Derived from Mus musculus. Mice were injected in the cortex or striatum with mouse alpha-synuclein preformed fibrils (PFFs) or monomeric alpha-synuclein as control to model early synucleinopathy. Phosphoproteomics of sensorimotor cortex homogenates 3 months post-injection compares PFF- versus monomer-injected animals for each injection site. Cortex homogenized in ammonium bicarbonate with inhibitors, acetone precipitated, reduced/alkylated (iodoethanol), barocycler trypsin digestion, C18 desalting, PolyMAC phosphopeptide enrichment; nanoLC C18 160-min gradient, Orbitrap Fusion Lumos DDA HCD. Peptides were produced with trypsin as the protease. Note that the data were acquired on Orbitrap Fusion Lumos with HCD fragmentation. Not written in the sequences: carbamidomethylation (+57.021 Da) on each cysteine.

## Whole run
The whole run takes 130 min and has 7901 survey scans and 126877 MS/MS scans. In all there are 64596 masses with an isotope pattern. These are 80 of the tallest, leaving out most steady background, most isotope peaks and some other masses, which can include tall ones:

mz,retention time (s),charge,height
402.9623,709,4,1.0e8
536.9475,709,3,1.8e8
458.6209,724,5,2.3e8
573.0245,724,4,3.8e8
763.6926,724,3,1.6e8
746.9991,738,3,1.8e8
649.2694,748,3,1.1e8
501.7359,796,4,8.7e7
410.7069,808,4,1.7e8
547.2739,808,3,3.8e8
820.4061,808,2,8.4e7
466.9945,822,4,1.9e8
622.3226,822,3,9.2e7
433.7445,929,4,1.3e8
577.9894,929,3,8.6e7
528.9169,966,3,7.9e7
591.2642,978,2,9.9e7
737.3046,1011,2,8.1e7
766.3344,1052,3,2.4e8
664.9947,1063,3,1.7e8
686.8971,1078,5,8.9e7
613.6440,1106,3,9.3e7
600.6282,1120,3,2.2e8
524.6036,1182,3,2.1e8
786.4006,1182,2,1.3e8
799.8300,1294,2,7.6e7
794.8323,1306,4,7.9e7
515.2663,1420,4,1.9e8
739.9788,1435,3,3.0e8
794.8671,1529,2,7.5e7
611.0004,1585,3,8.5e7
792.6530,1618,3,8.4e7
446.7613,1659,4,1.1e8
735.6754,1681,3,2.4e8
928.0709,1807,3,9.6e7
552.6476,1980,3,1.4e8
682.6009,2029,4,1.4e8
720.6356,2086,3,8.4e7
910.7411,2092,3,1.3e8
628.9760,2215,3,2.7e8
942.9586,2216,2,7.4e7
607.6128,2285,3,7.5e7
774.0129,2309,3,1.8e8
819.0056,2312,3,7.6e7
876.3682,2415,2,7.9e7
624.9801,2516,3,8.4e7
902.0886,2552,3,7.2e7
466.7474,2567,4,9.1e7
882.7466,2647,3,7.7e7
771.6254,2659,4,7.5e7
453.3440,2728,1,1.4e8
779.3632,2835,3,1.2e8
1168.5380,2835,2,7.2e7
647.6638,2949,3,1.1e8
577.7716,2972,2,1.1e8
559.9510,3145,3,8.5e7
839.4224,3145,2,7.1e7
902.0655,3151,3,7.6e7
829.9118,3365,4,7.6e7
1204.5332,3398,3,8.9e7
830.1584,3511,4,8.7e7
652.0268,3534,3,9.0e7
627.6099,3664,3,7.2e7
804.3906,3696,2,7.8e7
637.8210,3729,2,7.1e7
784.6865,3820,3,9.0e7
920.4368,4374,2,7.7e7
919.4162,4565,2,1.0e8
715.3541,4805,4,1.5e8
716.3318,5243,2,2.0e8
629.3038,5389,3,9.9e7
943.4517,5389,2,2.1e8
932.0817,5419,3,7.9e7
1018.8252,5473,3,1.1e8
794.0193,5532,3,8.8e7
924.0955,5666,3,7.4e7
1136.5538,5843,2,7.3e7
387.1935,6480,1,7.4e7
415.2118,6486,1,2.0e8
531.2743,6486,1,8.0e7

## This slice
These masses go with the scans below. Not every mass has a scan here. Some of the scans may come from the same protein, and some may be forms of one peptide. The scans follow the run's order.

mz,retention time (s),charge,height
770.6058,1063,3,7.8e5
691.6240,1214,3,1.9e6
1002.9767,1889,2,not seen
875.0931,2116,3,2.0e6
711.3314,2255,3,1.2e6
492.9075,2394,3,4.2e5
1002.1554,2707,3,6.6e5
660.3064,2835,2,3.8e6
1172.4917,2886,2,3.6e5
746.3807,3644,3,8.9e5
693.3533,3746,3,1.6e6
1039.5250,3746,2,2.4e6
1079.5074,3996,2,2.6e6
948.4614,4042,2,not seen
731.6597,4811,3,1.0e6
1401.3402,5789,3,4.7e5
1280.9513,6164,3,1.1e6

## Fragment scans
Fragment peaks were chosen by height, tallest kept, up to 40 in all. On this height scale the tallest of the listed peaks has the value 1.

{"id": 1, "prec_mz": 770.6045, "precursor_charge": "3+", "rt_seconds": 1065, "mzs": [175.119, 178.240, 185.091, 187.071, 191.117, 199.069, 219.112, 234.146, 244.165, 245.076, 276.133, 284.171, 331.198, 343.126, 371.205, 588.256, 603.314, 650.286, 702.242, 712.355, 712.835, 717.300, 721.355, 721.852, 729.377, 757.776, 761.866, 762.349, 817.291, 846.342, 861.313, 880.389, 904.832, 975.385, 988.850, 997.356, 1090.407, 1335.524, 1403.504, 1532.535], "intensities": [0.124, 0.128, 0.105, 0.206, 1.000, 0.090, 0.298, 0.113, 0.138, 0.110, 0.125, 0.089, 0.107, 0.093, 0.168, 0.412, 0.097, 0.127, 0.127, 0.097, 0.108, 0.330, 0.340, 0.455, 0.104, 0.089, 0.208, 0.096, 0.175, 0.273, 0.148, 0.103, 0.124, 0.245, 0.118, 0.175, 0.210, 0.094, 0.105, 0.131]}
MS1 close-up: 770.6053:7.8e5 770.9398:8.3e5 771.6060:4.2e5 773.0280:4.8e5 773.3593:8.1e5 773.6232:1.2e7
Proposed peptide: AFGESSTES(ph)DEDEEEGCSHK 0.90
What each peak is: 187.071 int GE; 191.117 a2; 219.112 b2; 245.076 int DE; 276.133 b3; 284.171 y2; 371.205 y3; 588.256 y5; 702.242 y12-H3PO4²⁺; 717.300 y6; 817.291 y14-H3PO4²⁺; 846.342 y7; 975.385 y8; 997.356 y18-H3PO4²⁺; 1090.407 y9; 1403.504 y12-H3PO4; 1532.535 y13-H3PO4

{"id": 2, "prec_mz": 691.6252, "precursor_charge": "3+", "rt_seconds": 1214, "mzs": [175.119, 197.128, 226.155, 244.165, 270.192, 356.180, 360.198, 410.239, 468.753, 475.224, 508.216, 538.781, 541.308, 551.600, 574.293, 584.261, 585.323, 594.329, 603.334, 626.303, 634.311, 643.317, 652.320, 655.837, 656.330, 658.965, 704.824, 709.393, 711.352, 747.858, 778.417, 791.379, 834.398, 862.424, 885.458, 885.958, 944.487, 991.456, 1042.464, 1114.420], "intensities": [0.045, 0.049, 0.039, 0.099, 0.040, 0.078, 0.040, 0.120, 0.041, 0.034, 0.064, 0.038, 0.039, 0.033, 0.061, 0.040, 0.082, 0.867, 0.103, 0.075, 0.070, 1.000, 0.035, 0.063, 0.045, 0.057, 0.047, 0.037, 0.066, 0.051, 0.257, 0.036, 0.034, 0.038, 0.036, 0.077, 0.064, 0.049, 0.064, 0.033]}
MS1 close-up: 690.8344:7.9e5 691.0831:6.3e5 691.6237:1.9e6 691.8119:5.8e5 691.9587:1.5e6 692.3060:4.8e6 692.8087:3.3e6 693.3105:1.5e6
Proposed peptide: (pyro)-QIASDS(ph)PHAS(ph)PKHVDANR 0.70; else (pyro)-QIAS(ph)DSPHAS(ph)PKHVDANR 0.20
What each peak is (top candidate): 175.119 y1; 197.128 a2; 356.180 y6²⁺; 360.198 y3; 468.753 y8²⁺; 475.224 y4; 538.781 y10-H3PO4²⁺; 574.293 y5; 655.837 y12-H3PO4²⁺; 658.965 prec-H3PO4³⁺; 704.824 y12²⁺; 711.352 y6

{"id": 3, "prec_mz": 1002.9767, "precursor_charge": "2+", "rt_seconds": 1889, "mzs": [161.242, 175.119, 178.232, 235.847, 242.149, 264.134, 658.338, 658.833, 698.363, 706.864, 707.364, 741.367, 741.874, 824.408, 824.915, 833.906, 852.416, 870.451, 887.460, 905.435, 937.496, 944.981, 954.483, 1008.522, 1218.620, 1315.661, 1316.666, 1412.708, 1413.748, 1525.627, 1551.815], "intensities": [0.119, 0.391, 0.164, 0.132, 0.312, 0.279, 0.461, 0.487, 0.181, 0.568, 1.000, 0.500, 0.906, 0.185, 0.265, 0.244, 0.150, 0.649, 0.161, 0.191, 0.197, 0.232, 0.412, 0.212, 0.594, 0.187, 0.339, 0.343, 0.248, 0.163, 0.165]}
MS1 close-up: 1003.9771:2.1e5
Proposed peptide: IQPSS(ph)PPPNHPSNHLFR 0.80; else IQPS(ph)SPPPNHPSNHLFR 0.10
What each peak is (top candidate): 175.119 y1; 242.149 b2; 658.338 y11²⁺; 698.363 y12-NH3²⁺; 706.864 y12²⁺; 741.367 y13-H3PO4²⁺; 870.451 y7; 1218.620 y10; 1315.661 y11; 1412.708 y12

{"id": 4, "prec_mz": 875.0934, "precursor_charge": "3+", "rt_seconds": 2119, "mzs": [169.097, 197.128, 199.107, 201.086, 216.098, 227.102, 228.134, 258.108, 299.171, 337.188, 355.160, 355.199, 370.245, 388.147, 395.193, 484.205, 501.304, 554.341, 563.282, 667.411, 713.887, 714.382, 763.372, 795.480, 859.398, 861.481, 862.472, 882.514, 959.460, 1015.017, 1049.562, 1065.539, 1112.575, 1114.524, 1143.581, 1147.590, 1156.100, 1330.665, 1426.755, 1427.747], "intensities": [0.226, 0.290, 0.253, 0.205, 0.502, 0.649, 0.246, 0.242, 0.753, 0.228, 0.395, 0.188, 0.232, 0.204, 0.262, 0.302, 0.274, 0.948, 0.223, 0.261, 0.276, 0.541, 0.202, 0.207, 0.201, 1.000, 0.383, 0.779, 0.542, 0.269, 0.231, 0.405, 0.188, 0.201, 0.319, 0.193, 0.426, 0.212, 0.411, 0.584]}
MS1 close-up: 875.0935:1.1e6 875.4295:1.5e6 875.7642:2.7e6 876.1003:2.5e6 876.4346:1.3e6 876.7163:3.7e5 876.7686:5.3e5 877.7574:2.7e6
Proposed peptide: SQSGS(ph)PVRYQQETNVSQLPGRPK 0.25; else SQS(ph)GSPVRYQQETNVSQLPGRPK 0.15; else SQSGSPVRY(ph)QQETNVSQLPGRPK 0.10
What each peak is (top candidate): 216.098 b2; 554.341 y5; 795.480 y7; 882.514 y8

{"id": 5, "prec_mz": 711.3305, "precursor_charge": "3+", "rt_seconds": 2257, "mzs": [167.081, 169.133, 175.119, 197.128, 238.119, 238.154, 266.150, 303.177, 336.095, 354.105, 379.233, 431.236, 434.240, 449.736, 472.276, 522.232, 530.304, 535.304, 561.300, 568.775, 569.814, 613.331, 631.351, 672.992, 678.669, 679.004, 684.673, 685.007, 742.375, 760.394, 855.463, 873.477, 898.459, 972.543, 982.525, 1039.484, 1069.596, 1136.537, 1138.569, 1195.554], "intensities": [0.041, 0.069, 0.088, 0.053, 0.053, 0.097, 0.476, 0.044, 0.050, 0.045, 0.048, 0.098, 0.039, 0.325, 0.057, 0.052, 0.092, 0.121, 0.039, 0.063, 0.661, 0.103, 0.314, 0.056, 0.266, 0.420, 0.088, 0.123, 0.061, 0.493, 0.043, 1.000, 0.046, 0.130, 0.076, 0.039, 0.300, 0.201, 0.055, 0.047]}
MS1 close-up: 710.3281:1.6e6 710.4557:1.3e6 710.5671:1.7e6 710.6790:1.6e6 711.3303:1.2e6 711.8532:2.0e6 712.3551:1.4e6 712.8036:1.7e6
Proposed peptide: RGPQYRAS(ph)PPAESMSVYR 0.60
What each peak is: 175.119 y1; 449.736 b8-H3PO4²⁺; 568.775 y10²⁺; 678.669 prec-H3PO4³⁺; 679.004 prec-H3PO4³⁺ M+1; 898.459 b8-H3PO4; 1039.484 y9; 1136.537 y10

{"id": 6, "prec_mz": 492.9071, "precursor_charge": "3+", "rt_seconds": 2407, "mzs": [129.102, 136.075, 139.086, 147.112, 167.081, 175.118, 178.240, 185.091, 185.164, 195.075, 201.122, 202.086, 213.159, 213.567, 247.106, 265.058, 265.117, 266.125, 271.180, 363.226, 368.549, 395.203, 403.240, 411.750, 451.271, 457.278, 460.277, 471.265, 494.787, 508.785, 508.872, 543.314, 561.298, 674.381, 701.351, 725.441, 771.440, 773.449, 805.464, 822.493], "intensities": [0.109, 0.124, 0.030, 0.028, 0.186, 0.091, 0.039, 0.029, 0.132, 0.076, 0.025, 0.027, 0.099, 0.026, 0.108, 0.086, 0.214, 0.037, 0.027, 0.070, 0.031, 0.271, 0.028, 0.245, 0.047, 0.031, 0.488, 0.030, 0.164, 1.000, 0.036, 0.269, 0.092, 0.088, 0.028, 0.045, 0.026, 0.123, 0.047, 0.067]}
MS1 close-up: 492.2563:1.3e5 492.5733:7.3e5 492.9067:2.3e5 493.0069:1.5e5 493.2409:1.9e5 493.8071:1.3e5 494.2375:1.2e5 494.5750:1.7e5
Proposed peptide: EYPS(ph)PPPSPLRR with an M+1 precursor 0.85
What each peak is: 136.075 imm. Y; 167.081 int PS-H2O; 175.118 y1; 185.091 int PS; 265.058 int PS(ph); 265.117 a2; 271.180 y4²⁺; 363.226 y6²⁺; 395.203 y10³⁺; 403.240 y7-NH3²⁺; 411.750 y7²⁺; 451.271 y8-H2O²⁺; 460.277 y8²⁺; 494.787 y9-H3PO4²⁺; 543.314 y10-H3PO4²⁺; 725.441 y6; 805.464 y7-NH3; 822.493 y7

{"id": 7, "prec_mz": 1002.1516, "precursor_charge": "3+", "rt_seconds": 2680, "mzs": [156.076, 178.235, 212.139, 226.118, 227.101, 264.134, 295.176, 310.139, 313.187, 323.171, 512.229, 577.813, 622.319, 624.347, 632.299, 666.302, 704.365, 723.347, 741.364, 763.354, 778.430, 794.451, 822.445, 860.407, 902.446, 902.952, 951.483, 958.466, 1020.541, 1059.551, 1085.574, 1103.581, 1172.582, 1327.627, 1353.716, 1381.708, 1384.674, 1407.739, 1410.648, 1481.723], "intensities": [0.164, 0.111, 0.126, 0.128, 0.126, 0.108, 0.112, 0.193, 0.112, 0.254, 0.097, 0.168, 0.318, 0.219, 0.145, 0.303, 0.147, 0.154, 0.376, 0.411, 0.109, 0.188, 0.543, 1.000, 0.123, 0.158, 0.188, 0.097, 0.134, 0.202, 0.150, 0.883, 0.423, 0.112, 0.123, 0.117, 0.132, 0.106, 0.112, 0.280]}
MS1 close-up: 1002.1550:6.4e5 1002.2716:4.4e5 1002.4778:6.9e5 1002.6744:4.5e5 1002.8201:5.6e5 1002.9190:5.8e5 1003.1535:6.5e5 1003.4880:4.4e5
Proposed peptide: RPTTPAPTPTT(ph)PPQPPDPSKPPPGPMQH 0.90
What each peak is: 156.076 y1; 226.118 int PQ; 295.176 int PSK-H2O; 310.139 int PPD; 313.187 int PSK; 323.171 int PPQ; 512.229 y4; 622.319 int PPDPSK; 624.347 b6; 632.299 int PPQPPD; 666.302 y6; 704.365 b7-NH3; 741.364 y14²⁺; 763.354 y7; 794.451 a8; 822.445 b8; 860.407 y8; 902.446 y17²⁺; 902.952 y17²⁺ M+1; 1020.541 b10; 1103.581 b11-H3PO4; 1172.582 y11; 1384.674 y13; 1481.723 y14

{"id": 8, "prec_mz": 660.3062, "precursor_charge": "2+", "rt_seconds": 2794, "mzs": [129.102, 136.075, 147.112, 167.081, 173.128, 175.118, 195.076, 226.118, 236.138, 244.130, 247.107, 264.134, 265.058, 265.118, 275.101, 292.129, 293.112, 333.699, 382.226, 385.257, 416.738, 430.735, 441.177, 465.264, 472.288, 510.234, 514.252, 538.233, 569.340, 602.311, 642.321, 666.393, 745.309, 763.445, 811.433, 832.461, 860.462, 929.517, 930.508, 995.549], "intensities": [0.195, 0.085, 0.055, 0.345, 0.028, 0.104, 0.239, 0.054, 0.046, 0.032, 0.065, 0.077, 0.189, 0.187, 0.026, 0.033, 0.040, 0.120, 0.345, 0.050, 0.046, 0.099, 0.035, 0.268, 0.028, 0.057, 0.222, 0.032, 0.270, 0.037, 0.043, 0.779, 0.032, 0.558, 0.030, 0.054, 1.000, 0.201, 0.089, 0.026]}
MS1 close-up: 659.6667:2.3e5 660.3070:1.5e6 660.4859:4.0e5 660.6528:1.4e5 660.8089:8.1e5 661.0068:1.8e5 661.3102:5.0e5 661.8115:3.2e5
Proposed peptide: EYPS(ph)PPPSPLR 0.99
What each peak is: 136.075 imm. Y; 175.118 y1; 265.058 int PS(ph); 265.118 a2; 275.101 b2-H2O; 293.112 b2; 333.699 y6²⁺; 382.226 y7²⁺; 385.257 y3; 416.738 y8-H3PO4²⁺; 465.264 y9-H3PO4²⁺; 472.288 y4; 514.252 y9²⁺; 569.340 y5; 666.393 y6; 763.445 y7; 832.461 y8-H3PO4; 929.517 y9-H3PO4

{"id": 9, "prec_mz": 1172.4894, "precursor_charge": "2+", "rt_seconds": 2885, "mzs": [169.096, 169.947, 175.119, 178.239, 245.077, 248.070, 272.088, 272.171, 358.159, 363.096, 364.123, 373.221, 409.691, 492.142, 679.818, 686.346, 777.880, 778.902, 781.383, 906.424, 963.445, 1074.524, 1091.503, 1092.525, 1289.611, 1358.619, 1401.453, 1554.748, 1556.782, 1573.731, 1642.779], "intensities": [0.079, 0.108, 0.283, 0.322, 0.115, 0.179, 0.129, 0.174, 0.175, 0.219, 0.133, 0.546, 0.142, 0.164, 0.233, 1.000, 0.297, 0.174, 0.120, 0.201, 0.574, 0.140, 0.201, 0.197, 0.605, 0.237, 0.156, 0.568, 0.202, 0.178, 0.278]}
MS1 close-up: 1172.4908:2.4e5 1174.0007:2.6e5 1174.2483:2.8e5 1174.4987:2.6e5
Proposed peptide: SCDELSPVS(ph)PTQGGYPSEPTR 0.99
What each peak is: 175.119 y1; 245.077 int DE; 248.070 b2; 358.159 int DEL; 363.096 b3; 373.221 y3; 492.142 b4; 679.818 y13-H3PO4²⁺; 686.346 y6; 777.880 y15-H3PO4²⁺; 906.424 y8; 963.445 y9; 1091.503 y10; 1289.611 y12; 1358.619 y13-H3PO4; 1554.748 y15-H3PO4

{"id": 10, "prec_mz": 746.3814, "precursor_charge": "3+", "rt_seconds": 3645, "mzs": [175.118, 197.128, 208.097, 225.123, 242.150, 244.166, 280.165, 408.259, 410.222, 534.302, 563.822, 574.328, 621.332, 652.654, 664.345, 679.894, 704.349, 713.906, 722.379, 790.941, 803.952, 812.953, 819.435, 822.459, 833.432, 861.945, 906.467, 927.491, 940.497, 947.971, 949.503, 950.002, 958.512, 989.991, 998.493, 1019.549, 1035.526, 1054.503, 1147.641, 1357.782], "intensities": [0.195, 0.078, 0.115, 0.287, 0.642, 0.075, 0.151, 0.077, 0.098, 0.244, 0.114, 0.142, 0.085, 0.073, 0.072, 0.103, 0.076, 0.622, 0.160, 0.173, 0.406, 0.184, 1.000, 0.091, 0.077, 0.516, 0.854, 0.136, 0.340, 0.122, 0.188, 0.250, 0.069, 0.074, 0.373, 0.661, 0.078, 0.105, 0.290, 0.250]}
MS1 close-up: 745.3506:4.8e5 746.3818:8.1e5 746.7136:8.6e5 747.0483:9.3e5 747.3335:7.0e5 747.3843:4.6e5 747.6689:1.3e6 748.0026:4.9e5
Proposed peptide: LQTGDPTS(ph)PIKLSPTSPVYR 0.98
What each peak is: 175.118 y1; 197.128 int PV; 225.123 b2-NH3; 242.150 b2; 410.222 y7²⁺; 534.302 y4; 574.328 y10²⁺; 621.332 y5; 713.906 y13-H3PO4²⁺; 722.379 y6; 812.953 y15-H3PO4²⁺; 819.435 y7; 861.945 y15²⁺; 906.467 y8; 947.971 y17²⁺; 949.503 y18-H3PO4²⁺; 950.002 y18-H3PO4²⁺ M+1; 998.493 y18²⁺; 1019.549 y9; 1147.641 y10; 1357.782 y12

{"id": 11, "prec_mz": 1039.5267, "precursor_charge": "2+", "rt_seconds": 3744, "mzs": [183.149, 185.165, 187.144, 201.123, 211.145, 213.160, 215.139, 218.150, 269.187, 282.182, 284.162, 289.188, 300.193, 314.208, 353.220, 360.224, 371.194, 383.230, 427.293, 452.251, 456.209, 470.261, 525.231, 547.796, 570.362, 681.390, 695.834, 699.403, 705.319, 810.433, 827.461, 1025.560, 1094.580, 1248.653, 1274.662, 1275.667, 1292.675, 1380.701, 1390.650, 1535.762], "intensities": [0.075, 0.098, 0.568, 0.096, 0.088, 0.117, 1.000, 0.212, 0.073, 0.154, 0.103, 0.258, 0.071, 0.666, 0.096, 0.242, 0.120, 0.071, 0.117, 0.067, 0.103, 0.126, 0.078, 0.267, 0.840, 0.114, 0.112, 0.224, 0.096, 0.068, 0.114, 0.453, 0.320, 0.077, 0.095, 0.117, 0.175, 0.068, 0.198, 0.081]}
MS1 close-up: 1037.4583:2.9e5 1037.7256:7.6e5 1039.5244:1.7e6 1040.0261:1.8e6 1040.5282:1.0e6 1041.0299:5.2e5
Proposed peptide: TLVLSSSPTS(ph)PTQEPLAAAK 0.99
What each peak is: 183.149 int PL-CO; 185.165 int LV-CO; 187.144 a2; 201.123 y2-NH3; 211.145 int PL; 213.160 int LV; 215.139 b2; 218.150 y2; 282.182 int PLA; 289.188 y3; 300.193 int VLS; 314.208 b3; 353.220 int PLAA; 360.224 y4; 427.293 b4; 456.209 int PTQE; 547.796 y11-H3PO4²⁺; 570.362 y6; 681.390 y7-H2O; 695.834 y13²⁺; 699.403 y7; 810.433 y8-NH3; 827.461 y8; 1025.560 y10; 1094.580 y11-H3PO4; 1292.675 y13-H3PO4; 1390.650 y13

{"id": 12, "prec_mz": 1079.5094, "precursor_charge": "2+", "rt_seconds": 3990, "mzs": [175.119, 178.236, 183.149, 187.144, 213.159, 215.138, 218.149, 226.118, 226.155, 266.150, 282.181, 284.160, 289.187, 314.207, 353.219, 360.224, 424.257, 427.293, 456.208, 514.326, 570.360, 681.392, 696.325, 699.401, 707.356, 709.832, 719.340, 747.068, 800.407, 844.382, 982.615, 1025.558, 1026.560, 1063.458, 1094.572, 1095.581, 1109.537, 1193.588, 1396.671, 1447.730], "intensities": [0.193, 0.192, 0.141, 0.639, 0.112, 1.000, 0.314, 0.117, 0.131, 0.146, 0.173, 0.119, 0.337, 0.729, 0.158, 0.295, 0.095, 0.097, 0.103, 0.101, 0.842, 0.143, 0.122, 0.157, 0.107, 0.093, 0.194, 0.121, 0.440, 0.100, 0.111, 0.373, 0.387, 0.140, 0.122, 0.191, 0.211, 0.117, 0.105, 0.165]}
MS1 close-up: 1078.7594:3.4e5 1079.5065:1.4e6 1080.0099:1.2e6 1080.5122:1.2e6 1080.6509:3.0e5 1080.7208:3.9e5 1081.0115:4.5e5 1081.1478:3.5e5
Compared with scan 11, this peptide measures about 79.97 Da heavier. The peaks in common include scan 11's b3, b4, y2, y3, y4, y6, y7 and y10.
Proposed peptide: TLVLSSS(ph)PTS(ph)PTQEPLAAAK 0.75; else TLVLSS(ph)SPTS(ph)PTQEPLAAAK 0.15
What each peak is (top candidate): 187.144 a2; 213.159 int LV; 215.138 b2; 218.149 y2; 282.181 int PLA; 289.187 y3; 314.207 b3; 353.219 int PLAA; 360.224 y4; 424.257 int PLAAA; 427.293 b4; 456.208 int PTQE; 514.326 b5; 570.360 y6; 681.392 y7-H2O; 699.401 y7; 1025.558 y10; 1026.560 y10 M+1; 1094.572 y11-H3PO4

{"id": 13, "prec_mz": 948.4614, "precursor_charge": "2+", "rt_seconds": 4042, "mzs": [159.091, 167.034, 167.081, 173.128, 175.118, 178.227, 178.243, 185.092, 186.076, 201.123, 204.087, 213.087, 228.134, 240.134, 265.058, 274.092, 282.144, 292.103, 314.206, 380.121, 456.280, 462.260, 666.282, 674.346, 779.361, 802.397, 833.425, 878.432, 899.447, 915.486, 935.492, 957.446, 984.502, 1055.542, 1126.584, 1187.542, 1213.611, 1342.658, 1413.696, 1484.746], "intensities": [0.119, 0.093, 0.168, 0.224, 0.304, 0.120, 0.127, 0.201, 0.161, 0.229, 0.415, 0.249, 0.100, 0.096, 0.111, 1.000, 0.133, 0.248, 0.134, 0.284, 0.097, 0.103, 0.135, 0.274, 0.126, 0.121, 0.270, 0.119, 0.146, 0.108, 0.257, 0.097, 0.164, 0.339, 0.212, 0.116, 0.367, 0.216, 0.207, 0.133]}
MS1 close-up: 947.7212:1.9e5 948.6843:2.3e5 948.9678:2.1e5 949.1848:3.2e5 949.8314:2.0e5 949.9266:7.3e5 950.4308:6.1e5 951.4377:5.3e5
Proposed peptide: SLLAAESAAS(ph)LQGAELER 0.99
What each peak is: 173.128 a2; 175.118 y1; 201.123 b2; 314.206 b3; 456.280 b5; 674.346 y6; 802.397 y7; 915.486 y8; 984.502 y9-H3PO4; 1055.542 y10-H3PO4; 1126.584 y11-H3PO4; 1213.611 y12-H3PO4; 1342.658 y13-H3PO4; 1413.696 y14-H3PO4

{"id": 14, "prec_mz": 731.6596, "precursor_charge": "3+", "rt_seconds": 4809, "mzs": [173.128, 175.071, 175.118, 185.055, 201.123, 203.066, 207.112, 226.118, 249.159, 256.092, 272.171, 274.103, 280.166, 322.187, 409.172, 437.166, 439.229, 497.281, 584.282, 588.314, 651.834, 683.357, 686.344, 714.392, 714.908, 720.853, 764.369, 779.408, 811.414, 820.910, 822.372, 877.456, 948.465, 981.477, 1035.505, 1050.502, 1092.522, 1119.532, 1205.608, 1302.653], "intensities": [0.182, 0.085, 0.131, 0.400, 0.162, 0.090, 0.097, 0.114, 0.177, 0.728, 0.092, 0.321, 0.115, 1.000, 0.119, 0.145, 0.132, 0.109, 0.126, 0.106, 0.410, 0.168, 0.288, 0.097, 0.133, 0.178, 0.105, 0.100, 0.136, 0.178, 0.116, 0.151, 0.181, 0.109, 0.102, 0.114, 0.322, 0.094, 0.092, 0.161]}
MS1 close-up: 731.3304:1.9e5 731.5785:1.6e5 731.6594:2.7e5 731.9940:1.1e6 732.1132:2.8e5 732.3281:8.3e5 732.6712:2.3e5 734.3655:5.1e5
Proposed peptide: DSAYISSS(ph)PLGSHQVFDFR 0.90; else DSAYIS(ph)SSPLGSHQVFDFR 0.05
What each peak is (top candidate): 173.128 int IS-CO; 175.071 a2; 175.118 y1; 185.055 b2-H2O; 201.123 int IS; 203.066 b2; 256.092 b3-H2O; 274.103 b3; 322.187 y2; 409.172 a4; 437.166 b4; 584.282 y4; 651.834 y11²⁺; 683.357 y5; 686.344 y12-H3PO4²⁺; 811.414 y6; 822.372 y14²⁺; 948.465 y7; 1035.505 y8; 1092.522 y9; 1205.608 y10; 1302.653 y11

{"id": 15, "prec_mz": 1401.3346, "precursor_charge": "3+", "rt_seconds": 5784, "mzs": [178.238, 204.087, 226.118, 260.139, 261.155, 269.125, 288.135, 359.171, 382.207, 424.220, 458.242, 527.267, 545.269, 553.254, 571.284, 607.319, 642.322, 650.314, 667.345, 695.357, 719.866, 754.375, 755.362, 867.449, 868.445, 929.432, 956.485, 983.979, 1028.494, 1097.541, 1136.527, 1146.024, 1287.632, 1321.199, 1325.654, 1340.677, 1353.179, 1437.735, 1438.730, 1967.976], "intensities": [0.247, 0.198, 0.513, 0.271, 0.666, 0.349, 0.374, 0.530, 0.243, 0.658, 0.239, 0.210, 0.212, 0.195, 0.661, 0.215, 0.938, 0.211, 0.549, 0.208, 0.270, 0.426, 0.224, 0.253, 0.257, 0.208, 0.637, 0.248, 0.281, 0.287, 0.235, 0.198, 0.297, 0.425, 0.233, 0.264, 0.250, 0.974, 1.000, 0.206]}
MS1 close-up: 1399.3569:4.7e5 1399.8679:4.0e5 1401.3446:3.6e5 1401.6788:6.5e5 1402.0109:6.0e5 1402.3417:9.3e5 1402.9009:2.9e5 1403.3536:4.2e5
Proposed peptide: TWAVSSVDTVLSPTSPGNLPQPESFS(ph)PPSSISNIAFYNK 0.45; else TWAVSSVDTVLS(ph)PTSPGNLPQPESFSPPSSISNIAFYNK 0.20; else TWAVSSVDTVLSPTSPGNLPQPES(ph)FSPPSSISNIAFYNK 0.10; else TWAVSSVDT(ph)VLSPTSPGNLPQPESFSPPSSISNIAFYNK 0.10
What each peak is (top candidate): 226.118 int PQ; 260.139 a2; 261.155 y2; 269.125 int PGN; 288.135 b2; 359.171 b3; 382.207 int PGNL; 424.220 y3; 458.242 b4; 527.267 b5-H2O; 545.269 b5; 571.284 y4; 607.319 int PGNLPQ; 642.322 y5; 929.432 b9-H2O; 956.485 y8; 983.979 y18-H3PO4²⁺; 1028.494 b10-H2O; 1136.527 y20-H2O²⁺; 1325.654 b13-H2O; 1340.677 y12; 1437.735 y13; 1438.730 y13 M+1

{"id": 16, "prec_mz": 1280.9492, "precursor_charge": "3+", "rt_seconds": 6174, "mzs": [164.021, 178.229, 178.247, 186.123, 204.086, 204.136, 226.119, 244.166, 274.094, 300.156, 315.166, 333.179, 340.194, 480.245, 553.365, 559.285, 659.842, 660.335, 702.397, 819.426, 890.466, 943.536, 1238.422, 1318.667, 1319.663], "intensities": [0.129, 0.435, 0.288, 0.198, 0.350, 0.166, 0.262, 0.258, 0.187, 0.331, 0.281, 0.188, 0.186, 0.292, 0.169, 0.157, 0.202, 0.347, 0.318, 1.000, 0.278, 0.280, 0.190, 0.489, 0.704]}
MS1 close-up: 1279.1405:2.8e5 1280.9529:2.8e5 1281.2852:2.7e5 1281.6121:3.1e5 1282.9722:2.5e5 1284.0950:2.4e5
Proposed peptide: IADFGFSNLFTPGQLLKTWCGS(ph)PPYAAPELFEGK with an M+2 precursor 0.30; else IADFGFSNLFT(ph)PGQLLKTWCGSPPYAAPELFEGK with an M+2 precursor 0.20; else IADFGFSNLFTPGQLLKT(ph)WCGSPPYAAPELFEGK with an M+2 precursor 0.05
What each peak is (top candidate): 186.123 y2-H2O; 204.136 y2; 300.156 b3; 315.166 y3-H2O; 333.179 y3; 480.245 y4; 659.842 y12²⁺; 819.426 y7; 890.466 y8; 1318.667 y12; 1319.663 y12 M+1

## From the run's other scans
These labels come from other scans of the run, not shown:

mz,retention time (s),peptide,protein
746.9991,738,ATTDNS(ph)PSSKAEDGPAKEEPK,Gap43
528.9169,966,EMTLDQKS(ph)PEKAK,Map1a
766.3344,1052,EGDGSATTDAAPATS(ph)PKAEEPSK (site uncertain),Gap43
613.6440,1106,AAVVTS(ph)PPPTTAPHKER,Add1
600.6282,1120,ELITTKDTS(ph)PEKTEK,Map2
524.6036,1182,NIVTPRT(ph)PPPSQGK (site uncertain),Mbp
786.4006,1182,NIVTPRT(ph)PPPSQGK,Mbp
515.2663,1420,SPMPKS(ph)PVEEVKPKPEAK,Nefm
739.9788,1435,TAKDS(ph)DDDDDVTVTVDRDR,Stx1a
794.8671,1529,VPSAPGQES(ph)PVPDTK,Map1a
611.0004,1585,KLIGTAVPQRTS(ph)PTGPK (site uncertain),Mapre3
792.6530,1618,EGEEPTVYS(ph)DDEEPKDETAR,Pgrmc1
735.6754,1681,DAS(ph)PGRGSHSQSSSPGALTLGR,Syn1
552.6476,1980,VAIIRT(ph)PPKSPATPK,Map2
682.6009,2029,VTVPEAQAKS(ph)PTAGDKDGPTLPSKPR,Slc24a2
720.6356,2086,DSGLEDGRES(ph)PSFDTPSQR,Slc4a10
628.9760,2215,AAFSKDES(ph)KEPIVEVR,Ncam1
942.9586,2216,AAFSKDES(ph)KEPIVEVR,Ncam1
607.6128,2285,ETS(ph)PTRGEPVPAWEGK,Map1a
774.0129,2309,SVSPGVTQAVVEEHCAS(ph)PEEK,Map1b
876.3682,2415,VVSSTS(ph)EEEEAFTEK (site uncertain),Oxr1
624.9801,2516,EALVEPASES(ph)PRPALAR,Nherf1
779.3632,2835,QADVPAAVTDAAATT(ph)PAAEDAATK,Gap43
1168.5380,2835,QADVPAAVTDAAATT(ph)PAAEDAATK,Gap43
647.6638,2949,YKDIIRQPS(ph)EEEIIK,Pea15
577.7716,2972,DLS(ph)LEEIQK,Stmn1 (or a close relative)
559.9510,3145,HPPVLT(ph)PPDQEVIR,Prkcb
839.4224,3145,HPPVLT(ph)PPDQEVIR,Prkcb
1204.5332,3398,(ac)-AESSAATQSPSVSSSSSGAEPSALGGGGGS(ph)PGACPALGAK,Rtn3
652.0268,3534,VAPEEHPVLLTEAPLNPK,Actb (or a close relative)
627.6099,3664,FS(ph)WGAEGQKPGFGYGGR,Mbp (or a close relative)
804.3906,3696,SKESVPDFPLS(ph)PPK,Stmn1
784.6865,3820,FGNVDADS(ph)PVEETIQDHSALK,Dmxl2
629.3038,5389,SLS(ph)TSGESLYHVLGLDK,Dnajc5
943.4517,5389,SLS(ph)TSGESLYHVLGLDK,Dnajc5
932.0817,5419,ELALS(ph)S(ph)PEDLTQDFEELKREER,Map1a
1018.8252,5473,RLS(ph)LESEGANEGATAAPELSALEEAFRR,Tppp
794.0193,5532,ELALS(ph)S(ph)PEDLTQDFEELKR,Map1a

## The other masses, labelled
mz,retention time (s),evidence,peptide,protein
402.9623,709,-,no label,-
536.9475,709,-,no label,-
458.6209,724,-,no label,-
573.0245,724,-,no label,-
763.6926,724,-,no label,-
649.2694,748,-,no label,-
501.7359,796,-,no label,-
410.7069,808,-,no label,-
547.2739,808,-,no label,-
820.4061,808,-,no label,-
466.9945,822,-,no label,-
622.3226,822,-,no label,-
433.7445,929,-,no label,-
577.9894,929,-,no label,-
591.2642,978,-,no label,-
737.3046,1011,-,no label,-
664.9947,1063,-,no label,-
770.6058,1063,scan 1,AFGESSTES(ph)DEDEEEGCSHK,Ppp1r11
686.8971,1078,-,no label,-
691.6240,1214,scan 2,(pyro)-QIASDS(ph)PHAS(ph)PKHVDANR (site uncertain),Tanc2
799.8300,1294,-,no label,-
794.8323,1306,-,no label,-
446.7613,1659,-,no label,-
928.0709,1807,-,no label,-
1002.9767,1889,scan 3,IQPSS(ph)PPPNHPSNHLFR (site uncertain),Sik3
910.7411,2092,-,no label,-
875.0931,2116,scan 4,SQSGS(ph)PVRYQQETNVSQLPGRPK (only a guess),"Tanc2, if the peptide is right"
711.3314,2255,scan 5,RGPQYRAS(ph)PPAESMSVYR (uncertain),"Tanc2, if the peptide is right"
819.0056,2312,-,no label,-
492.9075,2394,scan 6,EYPS(ph)PPPSPLRR with an M+1 precursor,Tanc2
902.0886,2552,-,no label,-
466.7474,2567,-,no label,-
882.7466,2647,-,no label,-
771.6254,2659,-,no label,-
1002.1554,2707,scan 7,RPTTPAPTPTT(ph)PPQPPDPSKPPPGPMQH,Ppp1r11
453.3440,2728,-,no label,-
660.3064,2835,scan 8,EYPS(ph)PPPSPLR,Tanc2
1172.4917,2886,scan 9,SCDELSPVS(ph)PTQGGYPSEPTR,Tanc2
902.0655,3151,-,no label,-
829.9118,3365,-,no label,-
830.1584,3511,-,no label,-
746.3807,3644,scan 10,LQTGDPTS(ph)PIKLSPTSPVYR,Mtus2
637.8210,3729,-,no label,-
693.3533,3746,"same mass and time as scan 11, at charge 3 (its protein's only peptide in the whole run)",TLVLSSSPTS(ph)PTQEPLAAAK,Rab3ip (rests on one peptide)
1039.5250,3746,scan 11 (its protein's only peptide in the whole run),TLVLSSSPTS(ph)PTQEPLAAAK,Rab3ip (rests on one peptide)
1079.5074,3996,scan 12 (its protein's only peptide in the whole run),TLVLSSS(ph)PTS(ph)PTQEPLAAAK (site uncertain),Rab3ip (rests on one peptide)
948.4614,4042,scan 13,SLLAAESAAS(ph)LQGAELER,Slc2a13
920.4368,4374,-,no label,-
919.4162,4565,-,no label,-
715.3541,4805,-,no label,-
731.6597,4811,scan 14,DSAYISSS(ph)PLGSHQVFDFR (site uncertain),Tanc2
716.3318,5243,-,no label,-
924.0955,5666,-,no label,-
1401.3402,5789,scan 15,TWAVSSVDTVLSPTSPGNLPQPESFS(ph)PPSSISNIAFYNK (site uncertain),Tanc2
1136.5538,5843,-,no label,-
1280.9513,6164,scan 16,IADFGFSNLFTPGQLLKTWCGS(ph)PPYAAPELFEGK with an M+2 precursor (only a guess),"Sik3, if the peptide is right"
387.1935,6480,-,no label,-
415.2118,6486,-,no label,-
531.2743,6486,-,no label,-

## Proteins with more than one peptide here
- Scans 1 and 7: 2 peptides of E3 ubiquitin-protein ligase PPP1R11 (Ppp1r11, A5A4Y9). These scans cover residues 74-93 and 104-131 of its 131 residues.
- Scans 2, 6, 8, 9, 14 and 15: 6 peptides of Protein TANC2 (Tanc2, A2A690). These scans cover residues 395-412, 1455-1473, 1531-1542, 1823-1843 and 1871-1909 of its 1994 residues. Scans 4 and 5 may belong here too.